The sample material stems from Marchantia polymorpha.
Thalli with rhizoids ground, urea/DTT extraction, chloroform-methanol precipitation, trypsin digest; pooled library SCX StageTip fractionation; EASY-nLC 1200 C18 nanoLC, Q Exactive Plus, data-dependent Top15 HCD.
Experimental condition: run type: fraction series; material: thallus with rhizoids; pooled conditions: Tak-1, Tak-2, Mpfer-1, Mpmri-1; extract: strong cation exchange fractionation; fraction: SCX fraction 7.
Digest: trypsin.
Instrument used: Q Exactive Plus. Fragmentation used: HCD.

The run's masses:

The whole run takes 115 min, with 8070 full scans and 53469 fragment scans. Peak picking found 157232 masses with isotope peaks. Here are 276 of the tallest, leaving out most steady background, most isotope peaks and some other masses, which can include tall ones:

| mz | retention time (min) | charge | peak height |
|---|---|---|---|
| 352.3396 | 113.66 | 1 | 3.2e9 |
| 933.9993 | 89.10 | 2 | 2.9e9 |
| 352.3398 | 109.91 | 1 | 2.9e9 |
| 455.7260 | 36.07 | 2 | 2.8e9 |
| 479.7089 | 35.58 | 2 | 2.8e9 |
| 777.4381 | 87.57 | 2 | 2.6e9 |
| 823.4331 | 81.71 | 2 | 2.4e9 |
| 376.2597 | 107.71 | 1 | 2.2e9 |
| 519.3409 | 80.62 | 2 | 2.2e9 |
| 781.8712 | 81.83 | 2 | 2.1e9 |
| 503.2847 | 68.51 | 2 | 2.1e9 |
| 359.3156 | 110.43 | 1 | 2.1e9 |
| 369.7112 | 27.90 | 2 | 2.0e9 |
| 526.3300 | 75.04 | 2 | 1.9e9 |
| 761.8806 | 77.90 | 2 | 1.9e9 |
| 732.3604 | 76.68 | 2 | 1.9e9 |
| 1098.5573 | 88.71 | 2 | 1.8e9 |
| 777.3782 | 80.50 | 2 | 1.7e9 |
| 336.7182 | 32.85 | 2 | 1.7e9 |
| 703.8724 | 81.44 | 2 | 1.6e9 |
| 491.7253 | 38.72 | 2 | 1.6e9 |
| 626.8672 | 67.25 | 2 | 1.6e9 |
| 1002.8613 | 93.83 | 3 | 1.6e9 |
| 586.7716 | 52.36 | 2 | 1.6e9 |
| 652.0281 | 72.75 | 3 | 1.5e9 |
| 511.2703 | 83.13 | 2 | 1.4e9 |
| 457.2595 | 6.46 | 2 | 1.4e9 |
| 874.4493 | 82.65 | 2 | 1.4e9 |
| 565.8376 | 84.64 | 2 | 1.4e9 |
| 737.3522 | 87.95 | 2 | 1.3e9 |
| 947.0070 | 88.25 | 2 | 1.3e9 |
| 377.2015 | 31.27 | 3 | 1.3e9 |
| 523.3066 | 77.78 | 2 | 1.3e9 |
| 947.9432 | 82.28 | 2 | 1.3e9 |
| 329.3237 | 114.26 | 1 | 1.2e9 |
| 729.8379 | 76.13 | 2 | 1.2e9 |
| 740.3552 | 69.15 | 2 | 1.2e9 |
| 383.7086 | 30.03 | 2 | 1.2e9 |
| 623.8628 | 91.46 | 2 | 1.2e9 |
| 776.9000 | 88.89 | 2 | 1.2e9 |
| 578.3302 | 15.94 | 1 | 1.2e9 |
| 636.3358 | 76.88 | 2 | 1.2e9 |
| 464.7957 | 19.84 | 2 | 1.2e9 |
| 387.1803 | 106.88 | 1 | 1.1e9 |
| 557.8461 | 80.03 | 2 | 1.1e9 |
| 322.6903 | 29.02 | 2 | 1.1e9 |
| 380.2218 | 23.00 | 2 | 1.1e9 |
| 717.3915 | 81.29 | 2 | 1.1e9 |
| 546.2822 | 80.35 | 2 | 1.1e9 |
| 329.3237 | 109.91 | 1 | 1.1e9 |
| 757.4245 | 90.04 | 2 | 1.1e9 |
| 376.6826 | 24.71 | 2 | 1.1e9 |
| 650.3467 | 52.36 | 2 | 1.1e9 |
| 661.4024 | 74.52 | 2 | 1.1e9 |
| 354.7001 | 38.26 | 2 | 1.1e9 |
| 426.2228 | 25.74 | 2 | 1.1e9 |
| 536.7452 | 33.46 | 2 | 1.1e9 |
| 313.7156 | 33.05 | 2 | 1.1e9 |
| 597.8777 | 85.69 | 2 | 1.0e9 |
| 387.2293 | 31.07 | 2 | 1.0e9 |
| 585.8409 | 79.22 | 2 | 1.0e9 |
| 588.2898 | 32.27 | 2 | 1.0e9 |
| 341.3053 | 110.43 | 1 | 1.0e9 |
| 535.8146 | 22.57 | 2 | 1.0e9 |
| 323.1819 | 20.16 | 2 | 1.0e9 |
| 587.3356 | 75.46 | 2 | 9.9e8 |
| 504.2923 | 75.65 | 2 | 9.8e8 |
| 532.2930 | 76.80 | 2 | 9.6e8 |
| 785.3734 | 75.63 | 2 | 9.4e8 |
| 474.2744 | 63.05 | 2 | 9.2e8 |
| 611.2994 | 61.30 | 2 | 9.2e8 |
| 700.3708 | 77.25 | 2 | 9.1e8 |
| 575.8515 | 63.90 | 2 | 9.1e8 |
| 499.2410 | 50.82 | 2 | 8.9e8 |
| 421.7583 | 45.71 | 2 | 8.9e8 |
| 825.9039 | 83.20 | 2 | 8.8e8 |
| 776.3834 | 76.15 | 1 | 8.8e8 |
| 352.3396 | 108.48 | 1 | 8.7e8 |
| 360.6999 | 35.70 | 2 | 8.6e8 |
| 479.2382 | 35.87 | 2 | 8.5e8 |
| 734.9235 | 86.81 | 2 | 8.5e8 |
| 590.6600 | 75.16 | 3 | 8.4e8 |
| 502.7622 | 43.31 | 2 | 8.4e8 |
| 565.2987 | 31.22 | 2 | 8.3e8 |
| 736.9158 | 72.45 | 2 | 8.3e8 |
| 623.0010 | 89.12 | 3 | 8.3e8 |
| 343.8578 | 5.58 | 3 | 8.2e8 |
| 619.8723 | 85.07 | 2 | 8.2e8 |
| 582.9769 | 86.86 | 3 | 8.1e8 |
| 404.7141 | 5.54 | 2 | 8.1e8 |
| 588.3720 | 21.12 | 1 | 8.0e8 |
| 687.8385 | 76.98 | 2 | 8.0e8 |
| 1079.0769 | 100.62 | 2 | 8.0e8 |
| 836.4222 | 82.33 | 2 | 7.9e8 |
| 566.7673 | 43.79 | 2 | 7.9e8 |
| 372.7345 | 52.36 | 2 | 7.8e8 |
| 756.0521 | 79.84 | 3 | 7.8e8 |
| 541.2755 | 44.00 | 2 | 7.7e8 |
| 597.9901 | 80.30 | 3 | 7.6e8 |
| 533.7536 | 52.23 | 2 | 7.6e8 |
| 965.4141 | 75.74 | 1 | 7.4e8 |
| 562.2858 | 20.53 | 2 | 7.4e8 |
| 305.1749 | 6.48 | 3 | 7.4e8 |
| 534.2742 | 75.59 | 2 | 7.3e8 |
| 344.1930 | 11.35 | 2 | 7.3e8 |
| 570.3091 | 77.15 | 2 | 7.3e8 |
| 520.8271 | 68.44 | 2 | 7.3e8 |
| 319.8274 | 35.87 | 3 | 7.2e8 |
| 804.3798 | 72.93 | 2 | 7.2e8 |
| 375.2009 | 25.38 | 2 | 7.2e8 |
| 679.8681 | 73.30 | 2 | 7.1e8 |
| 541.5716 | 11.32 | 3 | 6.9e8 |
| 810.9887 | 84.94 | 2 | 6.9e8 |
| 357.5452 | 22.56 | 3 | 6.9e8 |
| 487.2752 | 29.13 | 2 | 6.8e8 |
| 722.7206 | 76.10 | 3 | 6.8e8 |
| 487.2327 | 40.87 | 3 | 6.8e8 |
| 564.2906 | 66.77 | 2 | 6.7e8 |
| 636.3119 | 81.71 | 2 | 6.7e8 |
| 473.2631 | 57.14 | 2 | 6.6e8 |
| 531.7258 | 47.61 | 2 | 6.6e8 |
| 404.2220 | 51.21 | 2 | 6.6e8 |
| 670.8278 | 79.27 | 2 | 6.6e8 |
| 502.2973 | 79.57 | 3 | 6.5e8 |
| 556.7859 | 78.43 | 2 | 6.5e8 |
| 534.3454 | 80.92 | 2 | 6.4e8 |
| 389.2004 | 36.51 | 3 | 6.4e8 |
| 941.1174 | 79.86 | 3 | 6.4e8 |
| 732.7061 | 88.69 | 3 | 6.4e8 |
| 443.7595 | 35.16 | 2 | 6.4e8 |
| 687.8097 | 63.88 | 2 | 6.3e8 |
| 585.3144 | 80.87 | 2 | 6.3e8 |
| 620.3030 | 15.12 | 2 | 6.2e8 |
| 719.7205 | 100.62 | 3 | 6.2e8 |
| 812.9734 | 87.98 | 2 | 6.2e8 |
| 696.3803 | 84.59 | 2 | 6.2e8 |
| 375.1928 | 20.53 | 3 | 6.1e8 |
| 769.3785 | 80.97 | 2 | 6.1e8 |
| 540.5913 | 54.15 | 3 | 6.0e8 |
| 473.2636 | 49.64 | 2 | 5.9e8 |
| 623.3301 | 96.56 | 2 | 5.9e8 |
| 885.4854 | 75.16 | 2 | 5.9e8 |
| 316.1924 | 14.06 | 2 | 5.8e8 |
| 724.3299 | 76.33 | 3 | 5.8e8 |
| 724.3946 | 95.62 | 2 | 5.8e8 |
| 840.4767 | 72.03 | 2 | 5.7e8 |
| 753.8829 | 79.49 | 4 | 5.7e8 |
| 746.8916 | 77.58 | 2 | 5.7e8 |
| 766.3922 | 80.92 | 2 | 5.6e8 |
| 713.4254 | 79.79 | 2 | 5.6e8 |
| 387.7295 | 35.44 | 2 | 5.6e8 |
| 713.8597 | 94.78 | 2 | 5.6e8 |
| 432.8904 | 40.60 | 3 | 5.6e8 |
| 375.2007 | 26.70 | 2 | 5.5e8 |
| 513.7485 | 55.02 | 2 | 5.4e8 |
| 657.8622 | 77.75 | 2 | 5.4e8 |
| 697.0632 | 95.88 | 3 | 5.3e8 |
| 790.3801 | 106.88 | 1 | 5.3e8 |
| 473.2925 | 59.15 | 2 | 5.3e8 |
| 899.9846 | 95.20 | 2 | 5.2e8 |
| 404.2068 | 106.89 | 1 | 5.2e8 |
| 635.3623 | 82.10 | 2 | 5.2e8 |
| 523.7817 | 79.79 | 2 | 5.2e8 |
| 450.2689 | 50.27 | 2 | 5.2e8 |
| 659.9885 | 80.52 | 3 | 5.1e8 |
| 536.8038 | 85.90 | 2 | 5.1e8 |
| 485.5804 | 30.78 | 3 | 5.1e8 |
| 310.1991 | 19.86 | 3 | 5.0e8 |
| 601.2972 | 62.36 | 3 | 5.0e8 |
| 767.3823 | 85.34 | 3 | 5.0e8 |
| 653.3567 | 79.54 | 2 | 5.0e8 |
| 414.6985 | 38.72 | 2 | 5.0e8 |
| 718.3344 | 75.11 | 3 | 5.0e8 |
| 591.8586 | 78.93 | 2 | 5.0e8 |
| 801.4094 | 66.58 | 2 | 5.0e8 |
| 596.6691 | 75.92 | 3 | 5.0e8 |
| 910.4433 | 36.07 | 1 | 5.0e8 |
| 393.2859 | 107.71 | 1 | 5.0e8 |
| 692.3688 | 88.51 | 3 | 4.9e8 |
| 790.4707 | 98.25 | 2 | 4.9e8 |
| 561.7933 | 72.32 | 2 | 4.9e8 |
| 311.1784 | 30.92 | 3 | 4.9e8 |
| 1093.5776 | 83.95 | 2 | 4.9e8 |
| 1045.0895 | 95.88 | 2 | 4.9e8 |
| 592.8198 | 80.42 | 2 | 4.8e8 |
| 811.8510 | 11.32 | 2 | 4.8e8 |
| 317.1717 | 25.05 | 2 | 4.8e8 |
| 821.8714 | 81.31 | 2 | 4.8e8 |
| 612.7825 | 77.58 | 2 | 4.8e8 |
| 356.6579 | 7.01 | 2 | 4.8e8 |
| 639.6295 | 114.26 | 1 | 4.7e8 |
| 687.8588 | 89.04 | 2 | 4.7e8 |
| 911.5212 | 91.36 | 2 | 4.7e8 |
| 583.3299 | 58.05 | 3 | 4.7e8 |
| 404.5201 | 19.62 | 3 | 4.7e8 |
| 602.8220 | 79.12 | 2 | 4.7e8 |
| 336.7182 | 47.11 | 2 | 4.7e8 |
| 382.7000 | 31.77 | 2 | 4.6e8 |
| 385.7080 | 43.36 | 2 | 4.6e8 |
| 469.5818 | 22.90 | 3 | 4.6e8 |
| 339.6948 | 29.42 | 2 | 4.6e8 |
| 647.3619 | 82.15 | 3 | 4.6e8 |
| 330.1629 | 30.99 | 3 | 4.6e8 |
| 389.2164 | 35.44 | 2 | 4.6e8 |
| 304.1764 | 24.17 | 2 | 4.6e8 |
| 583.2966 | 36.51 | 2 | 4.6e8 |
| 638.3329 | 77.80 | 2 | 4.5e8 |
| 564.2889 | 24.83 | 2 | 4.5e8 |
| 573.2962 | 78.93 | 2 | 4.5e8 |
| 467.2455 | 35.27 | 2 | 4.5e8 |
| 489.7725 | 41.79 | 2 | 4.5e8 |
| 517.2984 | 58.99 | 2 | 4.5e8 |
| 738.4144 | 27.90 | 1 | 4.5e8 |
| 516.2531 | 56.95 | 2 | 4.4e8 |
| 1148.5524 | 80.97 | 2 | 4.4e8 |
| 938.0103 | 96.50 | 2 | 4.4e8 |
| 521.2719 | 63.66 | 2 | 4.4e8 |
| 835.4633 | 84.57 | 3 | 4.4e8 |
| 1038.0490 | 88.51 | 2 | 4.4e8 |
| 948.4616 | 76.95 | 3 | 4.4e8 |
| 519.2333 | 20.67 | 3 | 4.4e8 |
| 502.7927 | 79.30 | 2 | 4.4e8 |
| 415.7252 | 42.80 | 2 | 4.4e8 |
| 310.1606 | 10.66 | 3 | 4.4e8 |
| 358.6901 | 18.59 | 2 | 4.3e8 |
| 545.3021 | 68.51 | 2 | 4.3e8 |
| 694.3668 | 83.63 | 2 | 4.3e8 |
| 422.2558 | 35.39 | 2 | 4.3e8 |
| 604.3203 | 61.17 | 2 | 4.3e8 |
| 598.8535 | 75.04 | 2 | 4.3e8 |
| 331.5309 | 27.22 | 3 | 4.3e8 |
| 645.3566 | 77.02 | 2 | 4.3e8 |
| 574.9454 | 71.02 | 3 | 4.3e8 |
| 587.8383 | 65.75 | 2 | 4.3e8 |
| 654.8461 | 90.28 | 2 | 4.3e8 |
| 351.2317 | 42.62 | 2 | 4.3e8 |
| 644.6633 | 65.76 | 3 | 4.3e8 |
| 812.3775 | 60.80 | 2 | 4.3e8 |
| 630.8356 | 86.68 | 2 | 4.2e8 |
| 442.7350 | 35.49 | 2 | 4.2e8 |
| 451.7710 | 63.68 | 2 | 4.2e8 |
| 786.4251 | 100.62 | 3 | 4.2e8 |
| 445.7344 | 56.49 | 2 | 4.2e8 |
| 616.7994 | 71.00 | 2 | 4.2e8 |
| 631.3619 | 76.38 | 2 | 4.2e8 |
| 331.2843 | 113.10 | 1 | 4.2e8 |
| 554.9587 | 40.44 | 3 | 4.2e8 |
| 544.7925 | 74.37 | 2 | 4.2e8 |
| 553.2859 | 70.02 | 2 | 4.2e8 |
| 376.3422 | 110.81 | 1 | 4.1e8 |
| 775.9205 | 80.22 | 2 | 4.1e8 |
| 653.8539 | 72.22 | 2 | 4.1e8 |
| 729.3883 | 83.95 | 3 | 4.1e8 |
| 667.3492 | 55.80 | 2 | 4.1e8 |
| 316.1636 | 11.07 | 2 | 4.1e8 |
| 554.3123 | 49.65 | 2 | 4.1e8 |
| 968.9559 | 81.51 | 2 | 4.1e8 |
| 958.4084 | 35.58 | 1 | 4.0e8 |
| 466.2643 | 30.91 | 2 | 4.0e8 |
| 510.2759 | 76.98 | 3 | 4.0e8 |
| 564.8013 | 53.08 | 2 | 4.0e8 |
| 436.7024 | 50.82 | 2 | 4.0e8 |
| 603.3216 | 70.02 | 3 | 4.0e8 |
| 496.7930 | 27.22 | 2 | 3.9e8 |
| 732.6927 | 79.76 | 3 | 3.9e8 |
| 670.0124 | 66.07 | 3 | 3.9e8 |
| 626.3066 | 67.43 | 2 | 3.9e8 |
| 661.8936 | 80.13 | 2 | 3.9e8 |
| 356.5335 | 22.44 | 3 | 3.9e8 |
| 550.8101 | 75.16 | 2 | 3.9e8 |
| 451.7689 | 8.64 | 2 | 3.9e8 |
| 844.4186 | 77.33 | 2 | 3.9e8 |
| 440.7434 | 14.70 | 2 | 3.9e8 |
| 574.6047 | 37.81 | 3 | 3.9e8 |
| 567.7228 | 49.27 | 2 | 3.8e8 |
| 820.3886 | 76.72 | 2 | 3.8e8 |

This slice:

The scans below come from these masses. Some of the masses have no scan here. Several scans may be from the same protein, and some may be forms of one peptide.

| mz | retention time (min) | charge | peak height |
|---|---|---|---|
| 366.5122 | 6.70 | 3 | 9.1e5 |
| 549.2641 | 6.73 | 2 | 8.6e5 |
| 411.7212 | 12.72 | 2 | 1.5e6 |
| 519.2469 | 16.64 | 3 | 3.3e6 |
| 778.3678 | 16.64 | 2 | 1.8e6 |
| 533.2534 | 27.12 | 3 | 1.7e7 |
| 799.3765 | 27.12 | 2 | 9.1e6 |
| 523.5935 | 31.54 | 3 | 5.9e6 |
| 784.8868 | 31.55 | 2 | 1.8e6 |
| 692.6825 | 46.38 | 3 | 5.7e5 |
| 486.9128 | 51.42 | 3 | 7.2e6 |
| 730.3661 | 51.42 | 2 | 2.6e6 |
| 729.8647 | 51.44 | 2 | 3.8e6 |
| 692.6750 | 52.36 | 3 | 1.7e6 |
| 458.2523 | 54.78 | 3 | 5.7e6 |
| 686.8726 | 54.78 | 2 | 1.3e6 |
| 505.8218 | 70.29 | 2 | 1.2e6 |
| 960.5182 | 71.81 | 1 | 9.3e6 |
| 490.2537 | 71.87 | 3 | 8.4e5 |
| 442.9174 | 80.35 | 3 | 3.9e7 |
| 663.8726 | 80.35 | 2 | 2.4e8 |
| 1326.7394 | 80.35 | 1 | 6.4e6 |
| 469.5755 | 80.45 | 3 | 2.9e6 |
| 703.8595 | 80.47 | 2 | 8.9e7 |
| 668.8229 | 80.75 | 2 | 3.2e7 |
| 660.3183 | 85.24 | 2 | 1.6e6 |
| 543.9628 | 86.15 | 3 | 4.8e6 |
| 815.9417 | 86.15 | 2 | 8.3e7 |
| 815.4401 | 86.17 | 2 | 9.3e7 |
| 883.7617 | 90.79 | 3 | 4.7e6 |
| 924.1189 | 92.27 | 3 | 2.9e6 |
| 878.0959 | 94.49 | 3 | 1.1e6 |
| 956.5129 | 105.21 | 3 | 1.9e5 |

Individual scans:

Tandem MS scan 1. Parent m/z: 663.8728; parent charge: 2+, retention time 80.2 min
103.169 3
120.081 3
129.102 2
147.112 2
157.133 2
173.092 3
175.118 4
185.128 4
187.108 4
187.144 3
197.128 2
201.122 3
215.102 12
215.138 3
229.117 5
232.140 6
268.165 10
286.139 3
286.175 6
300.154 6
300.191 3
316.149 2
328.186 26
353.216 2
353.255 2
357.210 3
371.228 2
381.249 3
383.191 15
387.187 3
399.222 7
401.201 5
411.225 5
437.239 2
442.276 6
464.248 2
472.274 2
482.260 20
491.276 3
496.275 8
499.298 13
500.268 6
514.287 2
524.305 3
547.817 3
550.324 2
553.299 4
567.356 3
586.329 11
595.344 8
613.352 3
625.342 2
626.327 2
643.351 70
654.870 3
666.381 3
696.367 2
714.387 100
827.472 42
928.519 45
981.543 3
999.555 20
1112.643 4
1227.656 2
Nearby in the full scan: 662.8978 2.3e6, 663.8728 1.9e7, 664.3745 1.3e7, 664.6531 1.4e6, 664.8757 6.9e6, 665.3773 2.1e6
Suggested sequence: VDLATIAGSGPLGR
Match probability: 0.99
Assignments:
ion	m/z
internal LA-CO	157.133
internal AT	173.092
y1+	175.118
internal LA	185.128
a2+	187.108
internal TI-CO	187.144
internal TI-H2O	197.128
internal DL-CO	201.122
b2+	215.102
internal TI	215.138
internal DL	229.117
y2+	232.140
internal GPL	268.165
internal LAT	286.175
internal DLA	300.154
a3+	300.191
b3+	328.186
internal ATIA	357.210
a4+	371.228
b4+	399.222
internal DLAT	401.201
y4+	442.276
a5+	472.274
b5-H2O+	482.260
y11-H2O++	491.276
y5+	499.298
b5+	500.268
y12-H2O++	547.817
y6+	586.329
b6-H2O+	595.344
b6+	613.352
y7-H2O+	625.342
y7-NH3+	626.327
y7+	643.351
precursor-H2O++	654.870
b7-H2O+	666.381
y8+	714.387
y9+	827.472
y10+	928.519
y11-H2O+	981.543
y11+	999.555
y12+	1112.643
y13+	1227.656

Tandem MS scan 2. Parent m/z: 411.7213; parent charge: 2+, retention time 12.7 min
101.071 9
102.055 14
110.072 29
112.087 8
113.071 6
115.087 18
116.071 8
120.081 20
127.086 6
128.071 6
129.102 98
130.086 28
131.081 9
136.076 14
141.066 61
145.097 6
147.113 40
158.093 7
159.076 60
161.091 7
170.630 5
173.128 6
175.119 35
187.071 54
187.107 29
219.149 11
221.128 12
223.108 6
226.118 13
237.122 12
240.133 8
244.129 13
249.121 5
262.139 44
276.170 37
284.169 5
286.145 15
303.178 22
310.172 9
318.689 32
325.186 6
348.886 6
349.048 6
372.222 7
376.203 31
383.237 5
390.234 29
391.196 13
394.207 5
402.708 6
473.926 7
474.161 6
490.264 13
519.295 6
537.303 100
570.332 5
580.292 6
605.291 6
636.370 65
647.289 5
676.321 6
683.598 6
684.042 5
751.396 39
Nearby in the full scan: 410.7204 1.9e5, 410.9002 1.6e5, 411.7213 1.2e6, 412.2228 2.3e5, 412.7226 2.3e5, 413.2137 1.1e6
Suggested sequence: ADVFKDK
Match probability: 0.99
Assignments:
ion	m/z
immonium F	120.081
y1-H2O+	129.102
y1-NH3+	130.086
y1+	147.113
a2+	159.076
b2+	187.071
y2-H2O+	244.129
y2+	262.139
internal FK	276.170
y5-NH3++	310.172
y5++	318.689
y3-H2O+	372.222
y6++	376.203
y3+	390.234
internal FKD	391.196
internal DVFK	490.264
y4-H2O+	519.295
y4+	537.303
y5+	636.370
y6+	751.396

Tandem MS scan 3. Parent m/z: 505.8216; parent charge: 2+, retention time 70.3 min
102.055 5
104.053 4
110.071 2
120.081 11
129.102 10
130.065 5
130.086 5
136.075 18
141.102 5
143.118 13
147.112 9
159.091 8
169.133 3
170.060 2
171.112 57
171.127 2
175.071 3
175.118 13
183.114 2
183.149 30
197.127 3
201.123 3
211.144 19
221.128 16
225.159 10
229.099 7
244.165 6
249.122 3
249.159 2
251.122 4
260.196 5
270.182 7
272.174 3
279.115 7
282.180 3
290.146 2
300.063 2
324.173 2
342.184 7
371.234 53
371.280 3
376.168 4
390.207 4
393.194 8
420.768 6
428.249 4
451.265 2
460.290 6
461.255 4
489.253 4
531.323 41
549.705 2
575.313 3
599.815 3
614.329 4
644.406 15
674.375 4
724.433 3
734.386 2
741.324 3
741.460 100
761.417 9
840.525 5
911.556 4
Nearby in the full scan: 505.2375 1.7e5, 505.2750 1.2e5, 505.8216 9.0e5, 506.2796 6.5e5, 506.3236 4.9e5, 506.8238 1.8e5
Suggested sequence: VAVPIAATLR
Match probability: 0.99
Assignments:
ion	m/z
a2+	143.118
internal VP-CO	169.133
b2+	171.112
y1+	175.118
internal PI-CO	183.149
internal VP	197.127
internal PI	211.144
b3+	270.182
internal PIA	282.180
y7++	371.234
y8++	420.768
y4+	460.290
y5+	531.323
y6+	644.406
y7-NH3+	724.433
y7+	741.460
y8+	840.525

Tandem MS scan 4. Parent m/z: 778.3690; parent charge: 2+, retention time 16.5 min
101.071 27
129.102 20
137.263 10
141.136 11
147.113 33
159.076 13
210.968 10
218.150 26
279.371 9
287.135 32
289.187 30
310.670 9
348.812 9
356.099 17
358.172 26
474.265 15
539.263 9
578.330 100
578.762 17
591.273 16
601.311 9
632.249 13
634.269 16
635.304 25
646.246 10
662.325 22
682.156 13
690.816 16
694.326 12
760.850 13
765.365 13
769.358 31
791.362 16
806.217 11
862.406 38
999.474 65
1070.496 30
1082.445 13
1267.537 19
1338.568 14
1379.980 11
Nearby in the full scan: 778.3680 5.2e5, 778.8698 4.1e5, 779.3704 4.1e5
Suggested sequence: TGQAQAHAEGMGQAAK
Match probability: 0.99
Assignments:
ion	m/z
immonium Q	101.071
y1-H2O+	129.102
y1+	147.113
b2+	159.076
y2+	218.150
b3+	287.135
y3+	289.187
b4+	358.172
y5+	474.265
b6-H2O+	539.263
y12-NH3++	591.273
b13++	634.269
y13++	635.304
y7+	662.325
y14-NH3++	690.816
b7+	694.326
b8+	765.365
precursor-H2O++	769.358
y8+	791.362
y9+	862.406
y10+	999.474
y11+	1070.496
b13+	1267.537
b14+	1338.568

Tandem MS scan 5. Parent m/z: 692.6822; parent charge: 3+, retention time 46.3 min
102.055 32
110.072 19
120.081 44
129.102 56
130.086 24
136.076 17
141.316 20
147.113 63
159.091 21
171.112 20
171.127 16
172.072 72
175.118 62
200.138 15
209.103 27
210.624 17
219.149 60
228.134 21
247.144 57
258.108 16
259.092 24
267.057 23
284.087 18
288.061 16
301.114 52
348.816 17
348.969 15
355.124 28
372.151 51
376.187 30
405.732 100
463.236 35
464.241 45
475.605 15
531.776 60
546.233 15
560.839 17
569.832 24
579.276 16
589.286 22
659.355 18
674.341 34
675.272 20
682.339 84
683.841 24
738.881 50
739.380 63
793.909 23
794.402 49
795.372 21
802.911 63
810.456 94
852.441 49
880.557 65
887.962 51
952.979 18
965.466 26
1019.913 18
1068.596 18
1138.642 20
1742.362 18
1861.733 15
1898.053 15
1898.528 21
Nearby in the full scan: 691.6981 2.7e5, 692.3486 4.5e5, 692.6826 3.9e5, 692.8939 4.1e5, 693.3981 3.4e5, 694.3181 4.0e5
Suggested sequence: NGEAVQLSVDHDPGRPVER as its M+1 isotope
Match probability: 0.99
Assignments:
ion	m/z
immonium E	102.055
immonium H	110.072
internal AV	171.112
b2+	172.072
y1+	175.118
internal VQ-CO	200.138
internal VQ	228.134
internal GEA	258.108
b3-NH3+	284.087
b3+	301.114
b4-NH3+	355.124
b4+	372.151
y7++	405.732
y9++	531.776
y10++	589.286
y12++	682.339
y13++	738.881
y13++ M+1	739.380
y14-H2O++	793.909
y14-NH3++	794.402
y14++	802.911
y7+	810.456
y15++	852.441
y16++	887.962

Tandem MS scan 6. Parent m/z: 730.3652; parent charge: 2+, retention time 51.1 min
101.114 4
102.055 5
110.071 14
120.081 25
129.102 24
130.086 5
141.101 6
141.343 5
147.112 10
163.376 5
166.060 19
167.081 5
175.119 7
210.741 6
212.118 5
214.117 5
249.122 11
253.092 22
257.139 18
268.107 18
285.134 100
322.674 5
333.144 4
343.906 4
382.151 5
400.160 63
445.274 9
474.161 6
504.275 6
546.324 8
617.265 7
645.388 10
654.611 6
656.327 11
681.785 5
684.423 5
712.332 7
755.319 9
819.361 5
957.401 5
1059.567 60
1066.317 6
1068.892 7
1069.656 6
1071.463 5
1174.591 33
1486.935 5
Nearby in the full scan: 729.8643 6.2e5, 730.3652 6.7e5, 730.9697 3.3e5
Suggested sequence: FHDPTTDVTGLQK as its M+1 isotope
Match probability: 0.99
Assignments:
ion	m/z
immonium H	110.071
immonium F	120.081
y1-H2O+	129.102
y1-NH3+	130.086
y1+	147.112
internal HD	253.092
a2+	257.139
b2+	285.134
b3-H2O+	382.151
b3+	400.160
y4+	445.274
y5+	546.324
y6+	645.388
y12++	656.327
y10+	1059.567
b10+	1071.463
y11+	1174.591

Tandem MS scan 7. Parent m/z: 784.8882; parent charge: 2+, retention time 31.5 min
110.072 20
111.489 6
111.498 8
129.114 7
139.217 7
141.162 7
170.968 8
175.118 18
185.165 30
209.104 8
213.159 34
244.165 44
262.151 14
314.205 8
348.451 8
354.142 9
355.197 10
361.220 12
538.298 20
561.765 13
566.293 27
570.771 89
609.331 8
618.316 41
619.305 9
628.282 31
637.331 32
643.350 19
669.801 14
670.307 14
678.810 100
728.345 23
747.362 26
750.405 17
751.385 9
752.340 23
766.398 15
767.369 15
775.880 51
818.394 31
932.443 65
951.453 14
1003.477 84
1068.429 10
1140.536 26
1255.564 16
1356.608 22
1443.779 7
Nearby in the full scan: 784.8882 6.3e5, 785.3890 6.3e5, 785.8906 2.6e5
Suggested sequence: LVTDHANAEGAEVSR
Match probability: 0.99
Assignments:
ion	m/z
immonium H	110.072
immonium R	129.114
y1+	175.118
a2+	185.165
internal HA	209.104
b2+	213.159
y2+	262.151
b3+	314.205
internal TDH	354.142
y3+	361.220
a5+	538.298
y11-H2O++	561.765
b5+	566.293
y11++	570.771
a6+	609.331
y6+	618.316
y12++	628.282
b6+	637.331
y13-H2O++	669.801
y13-H2O++ M+1	670.307
y13++	678.810
y14++	728.345
y7+	747.362
precursor-H2O++	775.880
y8+	818.394
y9+	932.443
b9+	951.453
y10+	1003.477
y11+	1140.536
y12+	1255.564
y13+	1356.608

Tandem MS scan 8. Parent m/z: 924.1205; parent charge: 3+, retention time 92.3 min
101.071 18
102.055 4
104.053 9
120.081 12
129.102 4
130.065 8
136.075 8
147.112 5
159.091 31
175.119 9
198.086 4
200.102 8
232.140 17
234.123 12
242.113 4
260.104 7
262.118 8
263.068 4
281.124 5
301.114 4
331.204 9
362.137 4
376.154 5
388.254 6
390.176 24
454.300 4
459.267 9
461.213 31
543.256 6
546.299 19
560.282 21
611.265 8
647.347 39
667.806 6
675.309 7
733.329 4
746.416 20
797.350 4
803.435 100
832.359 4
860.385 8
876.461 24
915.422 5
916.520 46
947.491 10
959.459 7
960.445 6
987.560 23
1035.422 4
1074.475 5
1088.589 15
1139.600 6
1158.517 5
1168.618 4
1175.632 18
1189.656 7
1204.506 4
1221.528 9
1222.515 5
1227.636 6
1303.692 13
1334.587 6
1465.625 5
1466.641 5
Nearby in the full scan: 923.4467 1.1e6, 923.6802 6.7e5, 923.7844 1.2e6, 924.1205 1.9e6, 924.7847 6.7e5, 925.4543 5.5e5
Suggested sequence: no peptide assigned

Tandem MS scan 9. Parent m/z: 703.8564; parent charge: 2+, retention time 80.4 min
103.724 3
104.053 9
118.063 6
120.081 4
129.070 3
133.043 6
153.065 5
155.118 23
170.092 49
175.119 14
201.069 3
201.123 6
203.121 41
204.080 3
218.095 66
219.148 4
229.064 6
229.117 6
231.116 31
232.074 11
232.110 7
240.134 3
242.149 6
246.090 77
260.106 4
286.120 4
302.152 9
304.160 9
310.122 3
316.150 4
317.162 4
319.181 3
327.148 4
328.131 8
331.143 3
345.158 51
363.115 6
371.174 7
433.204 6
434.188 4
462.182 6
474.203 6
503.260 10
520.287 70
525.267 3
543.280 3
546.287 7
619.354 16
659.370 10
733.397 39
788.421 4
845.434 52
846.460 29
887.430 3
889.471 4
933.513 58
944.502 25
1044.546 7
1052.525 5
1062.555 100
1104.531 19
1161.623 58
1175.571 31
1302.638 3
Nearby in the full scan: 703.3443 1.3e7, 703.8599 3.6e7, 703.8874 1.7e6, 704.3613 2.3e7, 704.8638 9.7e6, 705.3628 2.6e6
Suggested sequence: NMVESLNVPTFR
Match probability: 0.99
Assignments:
ion	m/z
immonium M	104.053
immonium F	120.081
y1+	175.119
internal SL	201.123
internal MV-CO	203.121
a2+	218.095
b2-NH3+	229.064
internal VE	229.117
internal MV	231.116
b2+	246.090
internal VES	316.150
a3+	317.162
b3-H2O+	327.148
b3-NH3+	328.131
b3+	345.158
b4+	474.203
y4-NH3+	503.260
y4+	520.287
y5+	619.354
y6+	733.397
b8+	887.430
y8+	933.513
y9-H2O+	1044.546
y9+	1062.555
y10+	1161.623

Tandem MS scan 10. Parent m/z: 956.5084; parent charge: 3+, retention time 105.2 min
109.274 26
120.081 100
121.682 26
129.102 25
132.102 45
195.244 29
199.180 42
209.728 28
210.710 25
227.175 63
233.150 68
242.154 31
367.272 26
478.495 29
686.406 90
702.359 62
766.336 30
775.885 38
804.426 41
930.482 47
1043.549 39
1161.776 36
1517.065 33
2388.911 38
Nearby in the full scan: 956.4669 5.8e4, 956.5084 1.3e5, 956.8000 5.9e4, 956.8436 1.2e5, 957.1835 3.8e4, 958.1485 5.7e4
Suggested sequence: IIYGGDLAEFLQTFAAIIEDPKDLTL as its M+1 isotope
Match probability: 0.60
Close rivals: none of these (prob. 0.40)
Assignments:
ion	m/z
immonium F	120.081
y1+	132.102
a2+	199.180
b2+	227.175
y2+	233.150
y6+	686.406
y8+	930.482
y9+	1043.549

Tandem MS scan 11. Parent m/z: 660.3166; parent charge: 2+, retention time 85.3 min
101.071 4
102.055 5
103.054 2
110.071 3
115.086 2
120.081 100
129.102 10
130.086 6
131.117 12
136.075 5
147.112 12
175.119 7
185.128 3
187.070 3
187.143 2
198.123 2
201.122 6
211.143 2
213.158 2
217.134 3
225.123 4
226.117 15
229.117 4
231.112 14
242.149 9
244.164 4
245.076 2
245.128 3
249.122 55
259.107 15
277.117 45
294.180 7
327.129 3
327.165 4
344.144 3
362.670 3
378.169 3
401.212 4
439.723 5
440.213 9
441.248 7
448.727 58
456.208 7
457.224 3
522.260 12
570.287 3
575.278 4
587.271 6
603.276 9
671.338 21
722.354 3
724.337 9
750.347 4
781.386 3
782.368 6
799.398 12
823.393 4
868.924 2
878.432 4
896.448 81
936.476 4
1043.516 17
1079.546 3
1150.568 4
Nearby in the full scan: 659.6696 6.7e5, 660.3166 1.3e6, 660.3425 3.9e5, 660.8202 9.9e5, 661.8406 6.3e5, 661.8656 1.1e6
Suggested sequence: EFFPQTEFFK
Match probability: 0.99
Assignments:
ion	m/z
immonium Q	101.071
a1+	102.055
immonium F	120.081
y1-H2O+	129.102
y1-NH3+	130.086
y1+	147.112
internal PQ-CO	198.123
internal FP-CO	217.134
internal PQ	226.117
internal FP	245.128
a2+	249.122
b2-H2O+	259.107
b2+	277.117
y2+	294.180
y5-H2O++	327.165
y7-H2O++	439.723
y7-NH3++	440.213
y3+	441.248
y7++	448.727
internal PQTE	456.208
y8++	522.260
y4+	570.287
internal PQTEF	603.276
y5+	671.338
b6+	750.347
y6-H2O+	781.386
y6-NH3+	782.368
y6+	799.398
y7-H2O+	878.432
y7+	896.448
y8+	1043.516

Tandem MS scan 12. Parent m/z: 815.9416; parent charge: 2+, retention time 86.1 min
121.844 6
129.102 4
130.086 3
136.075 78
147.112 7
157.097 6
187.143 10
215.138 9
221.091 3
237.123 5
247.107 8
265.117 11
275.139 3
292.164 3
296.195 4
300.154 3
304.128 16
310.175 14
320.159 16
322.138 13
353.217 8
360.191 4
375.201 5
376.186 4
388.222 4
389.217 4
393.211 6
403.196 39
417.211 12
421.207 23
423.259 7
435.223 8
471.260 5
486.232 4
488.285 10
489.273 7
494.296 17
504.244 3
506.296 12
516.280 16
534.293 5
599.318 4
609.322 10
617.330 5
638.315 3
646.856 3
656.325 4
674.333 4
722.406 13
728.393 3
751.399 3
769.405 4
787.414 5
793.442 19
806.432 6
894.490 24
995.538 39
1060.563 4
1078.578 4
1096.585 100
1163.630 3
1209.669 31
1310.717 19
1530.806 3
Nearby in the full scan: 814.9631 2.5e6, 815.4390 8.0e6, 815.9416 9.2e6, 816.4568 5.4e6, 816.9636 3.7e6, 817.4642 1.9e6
Suggested sequence: VGYTITTTALDALYK as its M+1 isotope
Match probability: 0.99
Assignments:
ion	m/z
a2+	129.102
y1-NH3+	130.086
immonium Y	136.075
y1+	147.112
b2+	157.097
internal TI-CO	187.143
internal TI	215.138
internal GY	221.091
internal YT-CO	237.123
internal YT-H2O	247.107
internal YT	265.117
a3+	292.164
internal ALD	300.154
internal GYT-H2O	304.128
y2+	310.175
b3+	320.159
internal GYT	322.138
y7-H2O++	388.222
a4+	393.211
b4-H2O+	403.196
b4+	421.207
y3+	423.259
internal GYTI	435.223
y4+	494.296
a5+	506.296
b5-H2O+	516.280
b5+	534.293
y5+	609.322
b6-H2O+	617.330
y12-H2O++	646.856
y6+	722.406
y13-H2O++	728.393
y7+	793.442
precursor-H2O++	806.432
y8+	894.490
y9+	995.538
y10-H2O+	1078.578
y10+	1096.585
y11+	1209.669
y12+	1310.717
y14+	1530.806

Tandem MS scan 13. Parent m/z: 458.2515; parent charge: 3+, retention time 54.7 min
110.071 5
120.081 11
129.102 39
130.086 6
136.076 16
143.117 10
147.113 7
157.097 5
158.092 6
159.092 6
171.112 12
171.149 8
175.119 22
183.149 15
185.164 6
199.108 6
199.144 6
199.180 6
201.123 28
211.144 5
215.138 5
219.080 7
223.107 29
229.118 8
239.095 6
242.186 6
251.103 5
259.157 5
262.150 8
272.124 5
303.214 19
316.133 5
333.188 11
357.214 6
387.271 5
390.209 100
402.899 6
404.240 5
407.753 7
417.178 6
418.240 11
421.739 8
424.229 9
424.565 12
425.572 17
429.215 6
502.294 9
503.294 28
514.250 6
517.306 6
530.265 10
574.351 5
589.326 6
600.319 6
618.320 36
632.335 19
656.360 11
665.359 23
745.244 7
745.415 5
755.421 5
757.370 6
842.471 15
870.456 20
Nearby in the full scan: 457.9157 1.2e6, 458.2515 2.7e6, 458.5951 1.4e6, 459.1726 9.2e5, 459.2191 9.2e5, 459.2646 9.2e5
Suggested sequence: LKDIEGVDLGASR
Match probability: 0.98
Assignments:
ion	m/z
y1-NH3+	158.092
y1+	175.119
b2+	242.186
y2+	262.150
internal GVD	272.124
y3+	333.188
b3+	357.214
y4+	390.209
y5+	503.294
y6+	618.320
b6+	656.360
b8+	870.456

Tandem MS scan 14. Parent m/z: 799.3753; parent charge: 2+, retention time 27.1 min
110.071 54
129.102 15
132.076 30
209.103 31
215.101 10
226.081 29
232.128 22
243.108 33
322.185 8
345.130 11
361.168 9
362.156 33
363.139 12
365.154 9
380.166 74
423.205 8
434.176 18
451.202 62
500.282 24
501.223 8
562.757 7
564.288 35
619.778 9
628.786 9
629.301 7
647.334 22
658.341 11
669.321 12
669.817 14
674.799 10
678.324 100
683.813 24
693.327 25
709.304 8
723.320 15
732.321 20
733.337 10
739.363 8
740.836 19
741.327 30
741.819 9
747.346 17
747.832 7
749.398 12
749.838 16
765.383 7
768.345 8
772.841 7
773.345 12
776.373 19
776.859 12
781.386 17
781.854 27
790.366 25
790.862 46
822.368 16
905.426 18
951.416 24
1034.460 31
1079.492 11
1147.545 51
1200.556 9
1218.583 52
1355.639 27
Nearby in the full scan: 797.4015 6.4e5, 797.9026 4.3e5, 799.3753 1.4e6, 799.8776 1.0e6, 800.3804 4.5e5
Suggested sequence: NQHALEEEKGTENV
Match probability: 0.99
Assignments:
ion	m/z
immonium H	110.071
internal HA	209.103
y2-NH3+	215.101
b2-NH3+	226.081
y2+	232.128
b2+	243.108
internal HAL	322.185
y3+	361.168
b3-H2O+	362.156
b3-NH3+	363.139
b3+	380.166
a4+	423.205
b4-NH3+	434.176
b4+	451.202
y5-H2O+	501.223
b5+	564.288
y6+	647.334
y12-H2O++	669.321
y12-NH3++	669.817
b12-H2O++	674.799
y12++	678.324
b12++	683.813
b6+	693.327
b13-NH3++	732.321
b13++	740.836
y7+	776.373
precursor-H2O++	790.366
precursor-NH3++	790.862
b7+	822.368
y8+	905.426
b8+	951.416
y9+	1034.460
y10+	1147.545
y11-H2O+	1200.556
y11+	1218.583
y12+	1355.639

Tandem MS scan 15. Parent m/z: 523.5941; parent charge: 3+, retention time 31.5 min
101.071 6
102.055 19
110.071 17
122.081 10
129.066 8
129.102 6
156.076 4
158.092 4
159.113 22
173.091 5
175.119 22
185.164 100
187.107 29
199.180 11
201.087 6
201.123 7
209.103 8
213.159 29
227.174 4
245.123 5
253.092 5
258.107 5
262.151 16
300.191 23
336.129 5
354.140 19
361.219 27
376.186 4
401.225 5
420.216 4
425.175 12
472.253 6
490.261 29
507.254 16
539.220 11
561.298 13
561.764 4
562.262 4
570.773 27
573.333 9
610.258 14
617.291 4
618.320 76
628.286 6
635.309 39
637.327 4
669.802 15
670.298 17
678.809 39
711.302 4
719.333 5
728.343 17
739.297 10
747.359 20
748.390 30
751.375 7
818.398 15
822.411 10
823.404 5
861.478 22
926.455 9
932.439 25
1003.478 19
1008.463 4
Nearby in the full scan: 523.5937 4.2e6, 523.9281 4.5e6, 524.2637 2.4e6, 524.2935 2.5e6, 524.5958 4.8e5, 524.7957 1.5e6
The same neutral mass as scan 7, at another charge and at about the same time. Recurring here: scan 7's y7+, y8+, y9+, y10+, y11++, y12++, y13++ and y14++.
Suggested sequence: LVTDHANAEGAEVSR
Match probability: 0.99
Assignments:
ion	m/z
internal GA-CO	101.071
immonium E	102.055
immonium H	110.071
internal GA	129.066
y1-NH3+	158.092
internal VS-CO	159.113
internal AE-CO	173.091
y1+	175.119
a2+	185.164
internal VS	187.107
internal AE	201.087
internal VT	201.123
internal HA	209.103
b2+	213.159
y2-NH3+	245.123
internal DH	253.092
internal AEG	258.107
y2+	262.151
internal TDH-H2O	336.129
internal TDH	354.140
y3+	361.219
b7++	376.186
internal TDHA	425.175
y4-H2O+	472.253
y4+	490.261
y5+	561.298
y11-H2O++	561.764
y11-NH3++	562.262
y11++	570.773
y6+	618.320
y12++	628.286
b6+	637.327
y13-H2O++	669.802
y13-NH3++	670.298
y13++	678.809
y14-H2O++	719.333
y14++	728.343
y7+	747.359
b7+	751.375
y8+	818.398
b8+	822.411
y9+	932.439
y10+	1003.478

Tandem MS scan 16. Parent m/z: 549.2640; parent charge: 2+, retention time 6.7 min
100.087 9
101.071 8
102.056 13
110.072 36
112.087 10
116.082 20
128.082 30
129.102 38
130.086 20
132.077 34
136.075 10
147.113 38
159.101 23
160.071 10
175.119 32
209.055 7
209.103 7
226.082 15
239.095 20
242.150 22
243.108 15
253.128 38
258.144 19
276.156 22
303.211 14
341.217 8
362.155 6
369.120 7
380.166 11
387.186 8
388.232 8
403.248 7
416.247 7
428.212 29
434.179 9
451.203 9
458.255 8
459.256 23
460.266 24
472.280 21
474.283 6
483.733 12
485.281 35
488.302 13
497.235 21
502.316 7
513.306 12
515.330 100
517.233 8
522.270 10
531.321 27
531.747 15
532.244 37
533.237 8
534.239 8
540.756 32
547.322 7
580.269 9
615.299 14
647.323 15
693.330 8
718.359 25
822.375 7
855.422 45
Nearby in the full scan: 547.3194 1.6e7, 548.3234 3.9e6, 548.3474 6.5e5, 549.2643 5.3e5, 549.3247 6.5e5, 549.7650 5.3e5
Compared with scan 14, the neutral mass is about 500.22 Da lighter. Recurring here: scan 14's b2+, b3+, b4+, b6+ and b7+. Moved by the same mass: scan 14's y6+ to 147.113 (y1+ here), y7+ to 276.156 (y2+ here), y9+ to 534.239 (y4+ here), y10+ to 647.323 (y5+ here), y11+ to 718.359 (y6+ here).
Suggested sequence: NQHALEEEK
Match probability: 0.99
Assignments:
ion	m/z
immonium Q	101.071
immonium E	102.056
immonium H	110.072
y1-H2O+	129.102
y1-NH3+	130.086
y1+	147.113
b2-NH3+	226.082
b2+	243.108
y2-H2O+	258.144
y2+	276.156
b3-H2O+	362.155
b3+	380.166
y3-H2O+	387.186
y7++	428.212
b4-NH3+	434.179
b4+	451.203
y8-NH3++	483.733
y4+	534.239
precursor-NH3++	540.756
y5+	647.323
b6+	693.330
y6+	718.359
b7+	822.375
y7+	855.422

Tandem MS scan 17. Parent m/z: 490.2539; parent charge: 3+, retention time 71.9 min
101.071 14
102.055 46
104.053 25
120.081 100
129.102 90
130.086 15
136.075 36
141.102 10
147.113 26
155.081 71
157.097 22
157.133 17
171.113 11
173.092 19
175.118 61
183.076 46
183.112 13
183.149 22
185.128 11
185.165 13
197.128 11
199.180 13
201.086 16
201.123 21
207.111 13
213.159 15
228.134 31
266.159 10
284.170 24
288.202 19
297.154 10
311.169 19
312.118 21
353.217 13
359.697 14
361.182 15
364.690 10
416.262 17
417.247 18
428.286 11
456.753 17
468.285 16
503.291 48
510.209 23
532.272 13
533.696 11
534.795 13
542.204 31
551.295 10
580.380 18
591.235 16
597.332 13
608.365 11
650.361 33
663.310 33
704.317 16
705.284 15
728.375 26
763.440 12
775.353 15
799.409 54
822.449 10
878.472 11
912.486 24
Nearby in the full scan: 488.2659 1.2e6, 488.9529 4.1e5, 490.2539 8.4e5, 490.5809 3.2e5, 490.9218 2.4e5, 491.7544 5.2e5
Suggested sequence: EAEAGVLAMEALHK
Match probability: 0.99
Assignments:
ion	m/z
a1+	102.055
immonium M	104.053
y1-H2O+	129.102
y1-NH3+	130.086
y1+	147.113
a2+	173.092
b2-H2O+	183.076
b2+	201.086
internal AGV	228.134
y2-H2O+	266.159
y2+	284.170
b3-H2O+	312.118
y6++	364.690
y8++	456.753
y10++	534.795
y5+	597.332
y6+	728.375
y7+	799.409
y8+	912.486

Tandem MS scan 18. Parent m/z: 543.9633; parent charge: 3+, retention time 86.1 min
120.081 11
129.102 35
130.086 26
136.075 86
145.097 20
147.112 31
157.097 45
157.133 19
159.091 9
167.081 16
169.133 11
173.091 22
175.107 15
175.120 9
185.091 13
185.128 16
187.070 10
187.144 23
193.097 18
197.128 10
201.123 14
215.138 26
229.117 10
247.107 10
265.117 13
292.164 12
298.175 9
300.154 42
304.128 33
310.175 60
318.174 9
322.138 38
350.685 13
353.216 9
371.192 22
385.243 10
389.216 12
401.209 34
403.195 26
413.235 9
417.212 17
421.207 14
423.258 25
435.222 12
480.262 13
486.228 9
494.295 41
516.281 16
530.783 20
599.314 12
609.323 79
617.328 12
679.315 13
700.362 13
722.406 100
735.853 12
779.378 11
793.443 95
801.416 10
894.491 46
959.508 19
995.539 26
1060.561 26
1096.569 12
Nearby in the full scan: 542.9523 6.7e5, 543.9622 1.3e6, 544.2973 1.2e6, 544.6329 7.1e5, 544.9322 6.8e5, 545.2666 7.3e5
Suggested sequence: VGYTITTTALDALYK
Match probability: 0.99
Assignments:
ion	m/z
a2+	129.102
y1-NH3+	130.086
immonium Y	136.075
internal TA-CO	145.097
y1+	147.112
b2+	157.097
internal AL-CO	157.133
internal TA	173.091
internal AL	185.128
internal DA	187.070
internal TI-CO	187.144
internal TI-H2O	197.128
internal LD-CO	201.123
internal TI	215.138
internal LD	229.117
internal YT-H2O	247.107
internal YT	265.117
a3+	292.164
internal ALD	300.154
internal GYT-H2O	304.128
y2+	310.175
internal GYT	322.138
internal ALDA	371.192
b4-H2O+	403.195
internal LDAL	413.235
b4+	421.207
y3+	423.258
internal GYTI	435.222
y4+	494.295
b5-H2O+	516.281
y5+	609.323
b6-H2O+	617.328
y6+	722.406
y7+	793.443
y8+	894.491
y9+	995.539

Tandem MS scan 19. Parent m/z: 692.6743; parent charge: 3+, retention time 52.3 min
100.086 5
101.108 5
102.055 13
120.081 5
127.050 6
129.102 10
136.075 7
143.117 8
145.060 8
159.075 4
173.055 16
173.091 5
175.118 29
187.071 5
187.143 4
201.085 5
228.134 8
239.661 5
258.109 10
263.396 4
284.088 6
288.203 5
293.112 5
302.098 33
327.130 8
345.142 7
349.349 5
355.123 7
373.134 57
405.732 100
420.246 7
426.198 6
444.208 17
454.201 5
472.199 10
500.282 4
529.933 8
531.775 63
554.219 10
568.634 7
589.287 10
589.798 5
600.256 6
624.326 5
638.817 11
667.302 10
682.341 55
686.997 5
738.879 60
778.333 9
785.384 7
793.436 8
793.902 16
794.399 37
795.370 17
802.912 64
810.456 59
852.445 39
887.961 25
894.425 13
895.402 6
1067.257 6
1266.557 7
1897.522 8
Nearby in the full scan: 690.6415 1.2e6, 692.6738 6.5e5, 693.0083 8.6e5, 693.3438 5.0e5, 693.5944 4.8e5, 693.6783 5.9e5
Suggested sequence: N[Deamidated]GEAVQLSVDHDPGRPVER
Match probability: 0.98
Assignments:
ion	m/z
immonium E	102.055
a2+	145.060
internal GE-CO	159.075
b2+	173.055
internal EA-CO	173.091
y1+	175.118
internal GE	187.071
internal EA	201.085
internal VQ	228.134
internal GEA	258.109
b3-H2O+	284.088
b3+	302.098
a4+	345.142
b4-H2O+	355.123
b4+	373.134
y7++	405.732
a5+	444.208
b5+	472.199
y4+	500.282
y9++	531.775
y10++	589.287
b6+	600.256
y11++	638.817
y12++	682.341
precursor-NH3+++	686.997
y13++	738.879
y7-NH3+	793.436
y14-H2O++	793.902
y14-NH3++	794.399
y14++	802.912
y7+	810.456
y15++	852.445
y16++	887.961
b12+	1266.557

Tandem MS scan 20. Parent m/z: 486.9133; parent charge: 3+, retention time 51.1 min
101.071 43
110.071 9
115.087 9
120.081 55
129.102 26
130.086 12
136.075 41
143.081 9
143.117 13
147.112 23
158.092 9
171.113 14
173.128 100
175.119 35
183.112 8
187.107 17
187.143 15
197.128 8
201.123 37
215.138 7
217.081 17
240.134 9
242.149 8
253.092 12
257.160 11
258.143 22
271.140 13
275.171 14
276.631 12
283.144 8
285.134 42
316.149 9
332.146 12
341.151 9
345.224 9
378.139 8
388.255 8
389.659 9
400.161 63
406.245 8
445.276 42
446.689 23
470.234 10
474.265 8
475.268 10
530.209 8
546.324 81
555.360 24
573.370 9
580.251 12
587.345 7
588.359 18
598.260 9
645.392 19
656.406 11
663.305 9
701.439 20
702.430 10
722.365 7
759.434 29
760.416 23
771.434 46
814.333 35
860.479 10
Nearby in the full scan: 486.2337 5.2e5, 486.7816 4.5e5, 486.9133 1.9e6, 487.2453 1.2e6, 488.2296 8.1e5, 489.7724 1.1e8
Suggested sequence: FHDPTTDVTGLQK
Match probability: 0.99
Assignments:
ion	m/z
immonium Q	101.071
immonium H	110.071
immonium F	120.081
y1-H2O+	129.102
y1-NH3+	130.086
y1+	147.112
y2-H2O+	257.160
y2-NH3+	258.143
y2+	275.171
b2+	285.134
internal TDV	316.149
b6-H2O++	341.151
y3+	388.255
b3+	400.161
y4+	445.276
y5+	546.324
b5-H2O+	580.251
b5+	598.260
y6+	645.392
y7+	760.416
b7+	814.333

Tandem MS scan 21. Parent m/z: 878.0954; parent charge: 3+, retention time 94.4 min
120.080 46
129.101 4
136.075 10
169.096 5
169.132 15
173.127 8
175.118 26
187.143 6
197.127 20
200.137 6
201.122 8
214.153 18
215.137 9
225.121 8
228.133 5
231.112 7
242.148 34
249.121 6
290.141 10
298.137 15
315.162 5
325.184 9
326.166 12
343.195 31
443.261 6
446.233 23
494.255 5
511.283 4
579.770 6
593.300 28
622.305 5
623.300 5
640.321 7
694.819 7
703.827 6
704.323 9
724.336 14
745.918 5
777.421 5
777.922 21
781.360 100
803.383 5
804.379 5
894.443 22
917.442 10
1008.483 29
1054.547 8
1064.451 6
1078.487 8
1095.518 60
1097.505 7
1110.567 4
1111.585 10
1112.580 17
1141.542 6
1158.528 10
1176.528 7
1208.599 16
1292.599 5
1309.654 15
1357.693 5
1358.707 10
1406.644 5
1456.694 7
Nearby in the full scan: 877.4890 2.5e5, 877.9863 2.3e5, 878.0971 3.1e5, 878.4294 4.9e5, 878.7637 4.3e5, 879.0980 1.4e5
Suggested sequence: QLTPAEYNTGTFTLSNLGMFGVDR
Match probability: 0.99
Assignments:
ion	m/z
immonium F	120.080
immonium Y	136.075
internal PA	169.096
internal LS-CO	173.127
y1+	175.118
internal LT-CO	187.143
internal LT-H2O	197.127
internal NL-CO	200.137
internal LS	201.122
a2+	214.153
internal LT	215.137
b2-NH3+	225.121
internal NL	228.133
internal TF-H2O	231.112
b2+	242.148
internal TF	249.121
y2+	290.141
internal PAE	298.137
internal LSN	315.162
b3-H2O+	325.184
b3-NH3+	326.166
b3+	343.195
y4+	446.233
b5-NH3+	494.255
b5+	511.283
y5+	593.300
b6-NH3+	623.300
b6+	640.321
y6+	724.336
y7+	781.360
b7+	803.383
y8+	894.443
y9+	1008.483
y10-NH3+	1078.487
y10+	1095.518
b11-H2O+	1158.528
y11+	1208.599
y12+	1309.654
b13-H2O+	1406.644

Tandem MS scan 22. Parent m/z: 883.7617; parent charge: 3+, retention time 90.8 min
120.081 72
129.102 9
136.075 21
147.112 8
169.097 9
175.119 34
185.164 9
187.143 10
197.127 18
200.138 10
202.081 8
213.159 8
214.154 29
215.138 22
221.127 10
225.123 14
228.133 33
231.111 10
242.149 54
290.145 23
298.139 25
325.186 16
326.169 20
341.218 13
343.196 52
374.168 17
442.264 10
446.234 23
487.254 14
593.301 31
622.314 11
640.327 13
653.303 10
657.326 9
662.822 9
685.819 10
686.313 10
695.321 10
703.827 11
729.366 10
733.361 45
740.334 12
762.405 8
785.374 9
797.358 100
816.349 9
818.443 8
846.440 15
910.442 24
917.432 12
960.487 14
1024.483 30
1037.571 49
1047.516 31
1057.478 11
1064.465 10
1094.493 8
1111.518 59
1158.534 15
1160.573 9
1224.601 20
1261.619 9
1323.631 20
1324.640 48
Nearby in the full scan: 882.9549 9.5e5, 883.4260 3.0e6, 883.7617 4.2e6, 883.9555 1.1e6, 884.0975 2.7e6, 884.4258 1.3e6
Suggested sequence: QLTPAEYNTGTFTLSNLGM[Oxidation]FGVDR as its M+1 isotope
Match probability: 0.99
Assignments:
ion	m/z
immonium F	120.081
immonium Y	136.075
internal PA	169.097
y1+	175.119
internal LT-CO	187.143
internal LT-H2O	197.127
internal NL-CO	200.138
internal SN	202.081
a2+	214.154
internal LT	215.138
b2-NH3+	225.123
internal NL	228.133
b2+	242.149
y2+	290.145
internal PAE	298.139
b3-H2O+	325.186
b3-NH3+	326.169
b3+	343.196
internal NTGT	374.168
y4+	446.234
y5+	593.301
b6-H2O+	622.314
b6+	640.327
y7-CH4SO+	733.361
y6+	740.334
b7-H2O+	785.374
y7+	797.358
y8-CH4SO+	846.440
y8+	910.442
b8+	917.432
y9-CH4SO+	960.487
y9+	1024.483
y10-CH4SO+	1047.516
y10-NH3+	1094.493
y10+	1111.518
b11-H2O+	1158.534
y11+	1224.601
precursor++	1324.640

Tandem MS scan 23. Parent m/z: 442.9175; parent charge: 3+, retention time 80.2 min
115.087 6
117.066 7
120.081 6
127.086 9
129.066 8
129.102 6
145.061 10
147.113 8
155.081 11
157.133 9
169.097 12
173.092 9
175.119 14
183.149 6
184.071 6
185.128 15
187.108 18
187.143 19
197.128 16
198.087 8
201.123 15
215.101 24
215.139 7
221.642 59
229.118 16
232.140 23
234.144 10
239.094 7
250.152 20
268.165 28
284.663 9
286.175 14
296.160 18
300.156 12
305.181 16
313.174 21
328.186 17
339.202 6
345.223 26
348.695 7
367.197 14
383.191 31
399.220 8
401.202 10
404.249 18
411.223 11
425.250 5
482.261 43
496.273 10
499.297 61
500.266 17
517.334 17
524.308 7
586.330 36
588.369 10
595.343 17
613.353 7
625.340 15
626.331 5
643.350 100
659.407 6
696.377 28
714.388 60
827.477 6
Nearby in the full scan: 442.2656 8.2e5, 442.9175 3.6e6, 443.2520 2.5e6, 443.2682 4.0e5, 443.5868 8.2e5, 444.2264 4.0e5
Same neutral mass as scan 1, at another charge and at about the same time. Shared peaks include scan 1's b6+, y1+, y2+, y5+, y6+, y7+, y8+ and y9+.
Suggested sequence: VDLATIAGSGPLGR
Match probability: 0.99
Assignments:
ion	m/z
internal GS-CO	117.066
internal GP-CO	127.086
internal AG	129.066
internal GS	145.061
internal GP	155.081
internal LA-CO	157.133
internal AT	173.092
y1+	175.119
internal LA	185.128
a2+	187.108
internal TI-CO	187.143
internal TI-H2O	197.128
internal DL-CO	201.123
b2+	215.101
internal TI	215.139
y4++	221.642
internal DL	229.118
y2+	232.140
y5++	250.152
internal GPL	268.165
y6-H2O++	284.663
internal LAT	286.175
internal DLA	300.156
y7-H2O++	313.174
b3+	328.186
y3+	345.223
y8-H2O++	348.695
b4+	399.220
internal DLAT	401.202
y4-NH3+	425.250
b5-H2O+	482.261
y5+	499.297
b5+	500.266
y6+	586.330
b6-H2O+	595.343
b6+	613.353
y7-H2O+	625.340
y7+	643.350
y8-H2O+	696.377
y8+	714.388
y9+	827.477

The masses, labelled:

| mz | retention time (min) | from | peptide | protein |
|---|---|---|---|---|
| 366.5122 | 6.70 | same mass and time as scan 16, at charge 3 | NQHALEEEK | STAS domain-containing protein (A0A176WQT0) |
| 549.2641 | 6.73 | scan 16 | NQHALEEEK | STAS domain-containing protein (A0A176WQT0) |
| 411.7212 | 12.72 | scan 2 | ADVFKDK | RAE1/2 domain-containing protein (A0AAF6AWA4) |
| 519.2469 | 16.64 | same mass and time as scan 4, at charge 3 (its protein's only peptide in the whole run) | TGQAQAHAEGMGQAAK | a variant or close relative of Uncharacterized protein (A0A176VHQ4) (rests on one peptide) |
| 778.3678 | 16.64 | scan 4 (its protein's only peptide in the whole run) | TGQAQAHAEGMGQAAK | a variant or close relative of Uncharacterized protein (A0A176VHQ4) (rests on one peptide) |
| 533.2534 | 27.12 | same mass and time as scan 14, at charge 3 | NQHALEEEKGTENV | STAS domain-containing protein (A0A176WQT0) |
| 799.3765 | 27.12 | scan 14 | NQHALEEEKGTENV | STAS domain-containing protein (A0A176WQT0) |
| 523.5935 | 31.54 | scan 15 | LVTDHANAEGAEVSR | RAE1/2 domain-containing protein (A0AAF6AWA4) |
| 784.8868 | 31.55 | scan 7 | LVTDHANAEGAEVSR | RAE1/2 domain-containing protein (A0AAF6AWA4) |
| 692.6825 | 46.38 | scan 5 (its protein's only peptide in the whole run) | NGEAVQLSVDHDPGRPVER as its M+1 isotope | protein-serine/threonine phosphatase (A0A176WNT9) (rests on one peptide) |
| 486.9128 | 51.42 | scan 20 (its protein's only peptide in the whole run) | FHDPTTDVTGLQK | Uncharacterized protein (A0A176WGH4) (rests on one peptide) |
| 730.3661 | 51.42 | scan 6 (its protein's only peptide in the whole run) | FHDPTTDVTGLQK as its M+1 isotope | Uncharacterized protein (A0A176WGH4) (rests on one peptide) |
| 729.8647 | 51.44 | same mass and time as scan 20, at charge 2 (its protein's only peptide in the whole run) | FHDPTTDVTGLQK | Uncharacterized protein (A0A176WGH4) (rests on one peptide) |
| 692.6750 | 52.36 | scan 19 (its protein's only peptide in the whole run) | N[Deamidated]GEAVQLSVDHDPGRPVER | protein-serine/threonine phosphatase (A0A176WNT9) (rests on one peptide) |
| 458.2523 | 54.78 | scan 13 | LKDIEGVDLGASR | RAE1/2 domain-containing protein (A0AAF6AWA4) |
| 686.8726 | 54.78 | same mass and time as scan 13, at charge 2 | LKDIEGVDLGASR | RAE1/2 domain-containing protein (A0AAF6AWA4) |
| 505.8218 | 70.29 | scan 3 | VAVPIAATLR | TATA-binding protein-associated factor BTAF1 (A0AAF6BTF4) |
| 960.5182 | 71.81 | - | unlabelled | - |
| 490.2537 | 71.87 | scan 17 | EAEAGVLAMEALHK | TATA-binding protein-associated factor BTAF1 (A0AAF6BTF4) |
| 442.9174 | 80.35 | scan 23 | VDLATIAGSGPLGR | Dihydrolipoamide acetyltransferase component of pyruvate dehydrogenase complex (A0A176WGC8) |
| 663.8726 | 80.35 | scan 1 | VDLATIAGSGPLGR | Dihydrolipoamide acetyltransferase component of pyruvate dehydrogenase complex (A0A176WGC8) |
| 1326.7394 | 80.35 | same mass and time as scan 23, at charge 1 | VDLATIAGSGPLGR | Dihydrolipoamide acetyltransferase component of pyruvate dehydrogenase complex (A0A176WGC8) |
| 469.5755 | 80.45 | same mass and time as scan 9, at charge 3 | NMVESLNVPTFR | Dihydrolipoamide acetyltransferase component of pyruvate dehydrogenase complex (A0A176WGC8) |
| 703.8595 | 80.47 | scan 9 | NMVESLNVPTFR | Dihydrolipoamide acetyltransferase component of pyruvate dehydrogenase complex (A0A176WGC8) |
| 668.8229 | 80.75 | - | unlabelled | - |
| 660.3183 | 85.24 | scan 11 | EFFPQTEFFK | RAE1/2 domain-containing protein (A0AAF6AWA4) |
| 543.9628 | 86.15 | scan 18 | VGYTITTTALDALYK | Dihydrolipoamide acetyltransferase component of pyruvate dehydrogenase complex (A0A176WGC8) |
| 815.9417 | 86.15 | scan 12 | VGYTITTTALDALYK as its M+1 isotope | Dihydrolipoamide acetyltransferase component of pyruvate dehydrogenase complex (A0A176WGC8) |
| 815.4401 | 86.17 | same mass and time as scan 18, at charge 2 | VGYTITTTALDALYK | Dihydrolipoamide acetyltransferase component of pyruvate dehydrogenase complex (A0A176WGC8) |
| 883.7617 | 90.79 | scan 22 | QLTPAEYNTGTFTLSNLGM[Oxidation]FGVDR as its M+1 isotope | Dihydrolipoamide acetyltransferase component of pyruvate dehydrogenase complex (A0A176WGC8) |
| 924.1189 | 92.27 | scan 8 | unlabelled | - |
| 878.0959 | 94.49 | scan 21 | QLTPAEYNTGTFTLSNLGMFGVDR | Dihydrolipoamide acetyltransferase component of pyruvate dehydrogenase complex (A0A176WGC8) |
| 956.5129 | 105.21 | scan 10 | IIYGGDLAEFLQTFAAIIEDPKDLTL as its M+1 isotope (uncertain) | Dihydrolipoamide acetyltransferase component of pyruvate dehydrogenase complex (A0A176WGC8), if the peptide is right |

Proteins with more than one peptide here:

- Scans 1, 9, 12, 18, 21, 22 and 23: 4 peptides of Dihydrolipoamide acetyltransferase component of pyruvate dehydrogenase complex (AXG93_2190s1000, A0A176WGC8). These scans cover residues 229-242, 308-334 and 420-443 of its 514 residues. Scan 10 may belong here too.
- Scans 2, 7, 11, 13 and 15: 4 peptides of RAE1/2 domain-containing protein (Mp_3g01360, A0AAF6AWA4). These scans cover residues 343-355, 410-416, 432-446 and 776-785 of its 806 residues.
- Scans 3 and 17: 2 peptides of TATA-binding protein-associated factor BTAF1 (Mp_6g18490, A0AAF6BTF4). These scans cover residues 1480-1489 and 1703-1716 of its 2094 residues.
- Scans 14 and 16: 2 peptides of STAS domain-containing protein (AXG93_3791s1000, A0A176WQT0). These scans cover residues 666-679 of its 679 residues.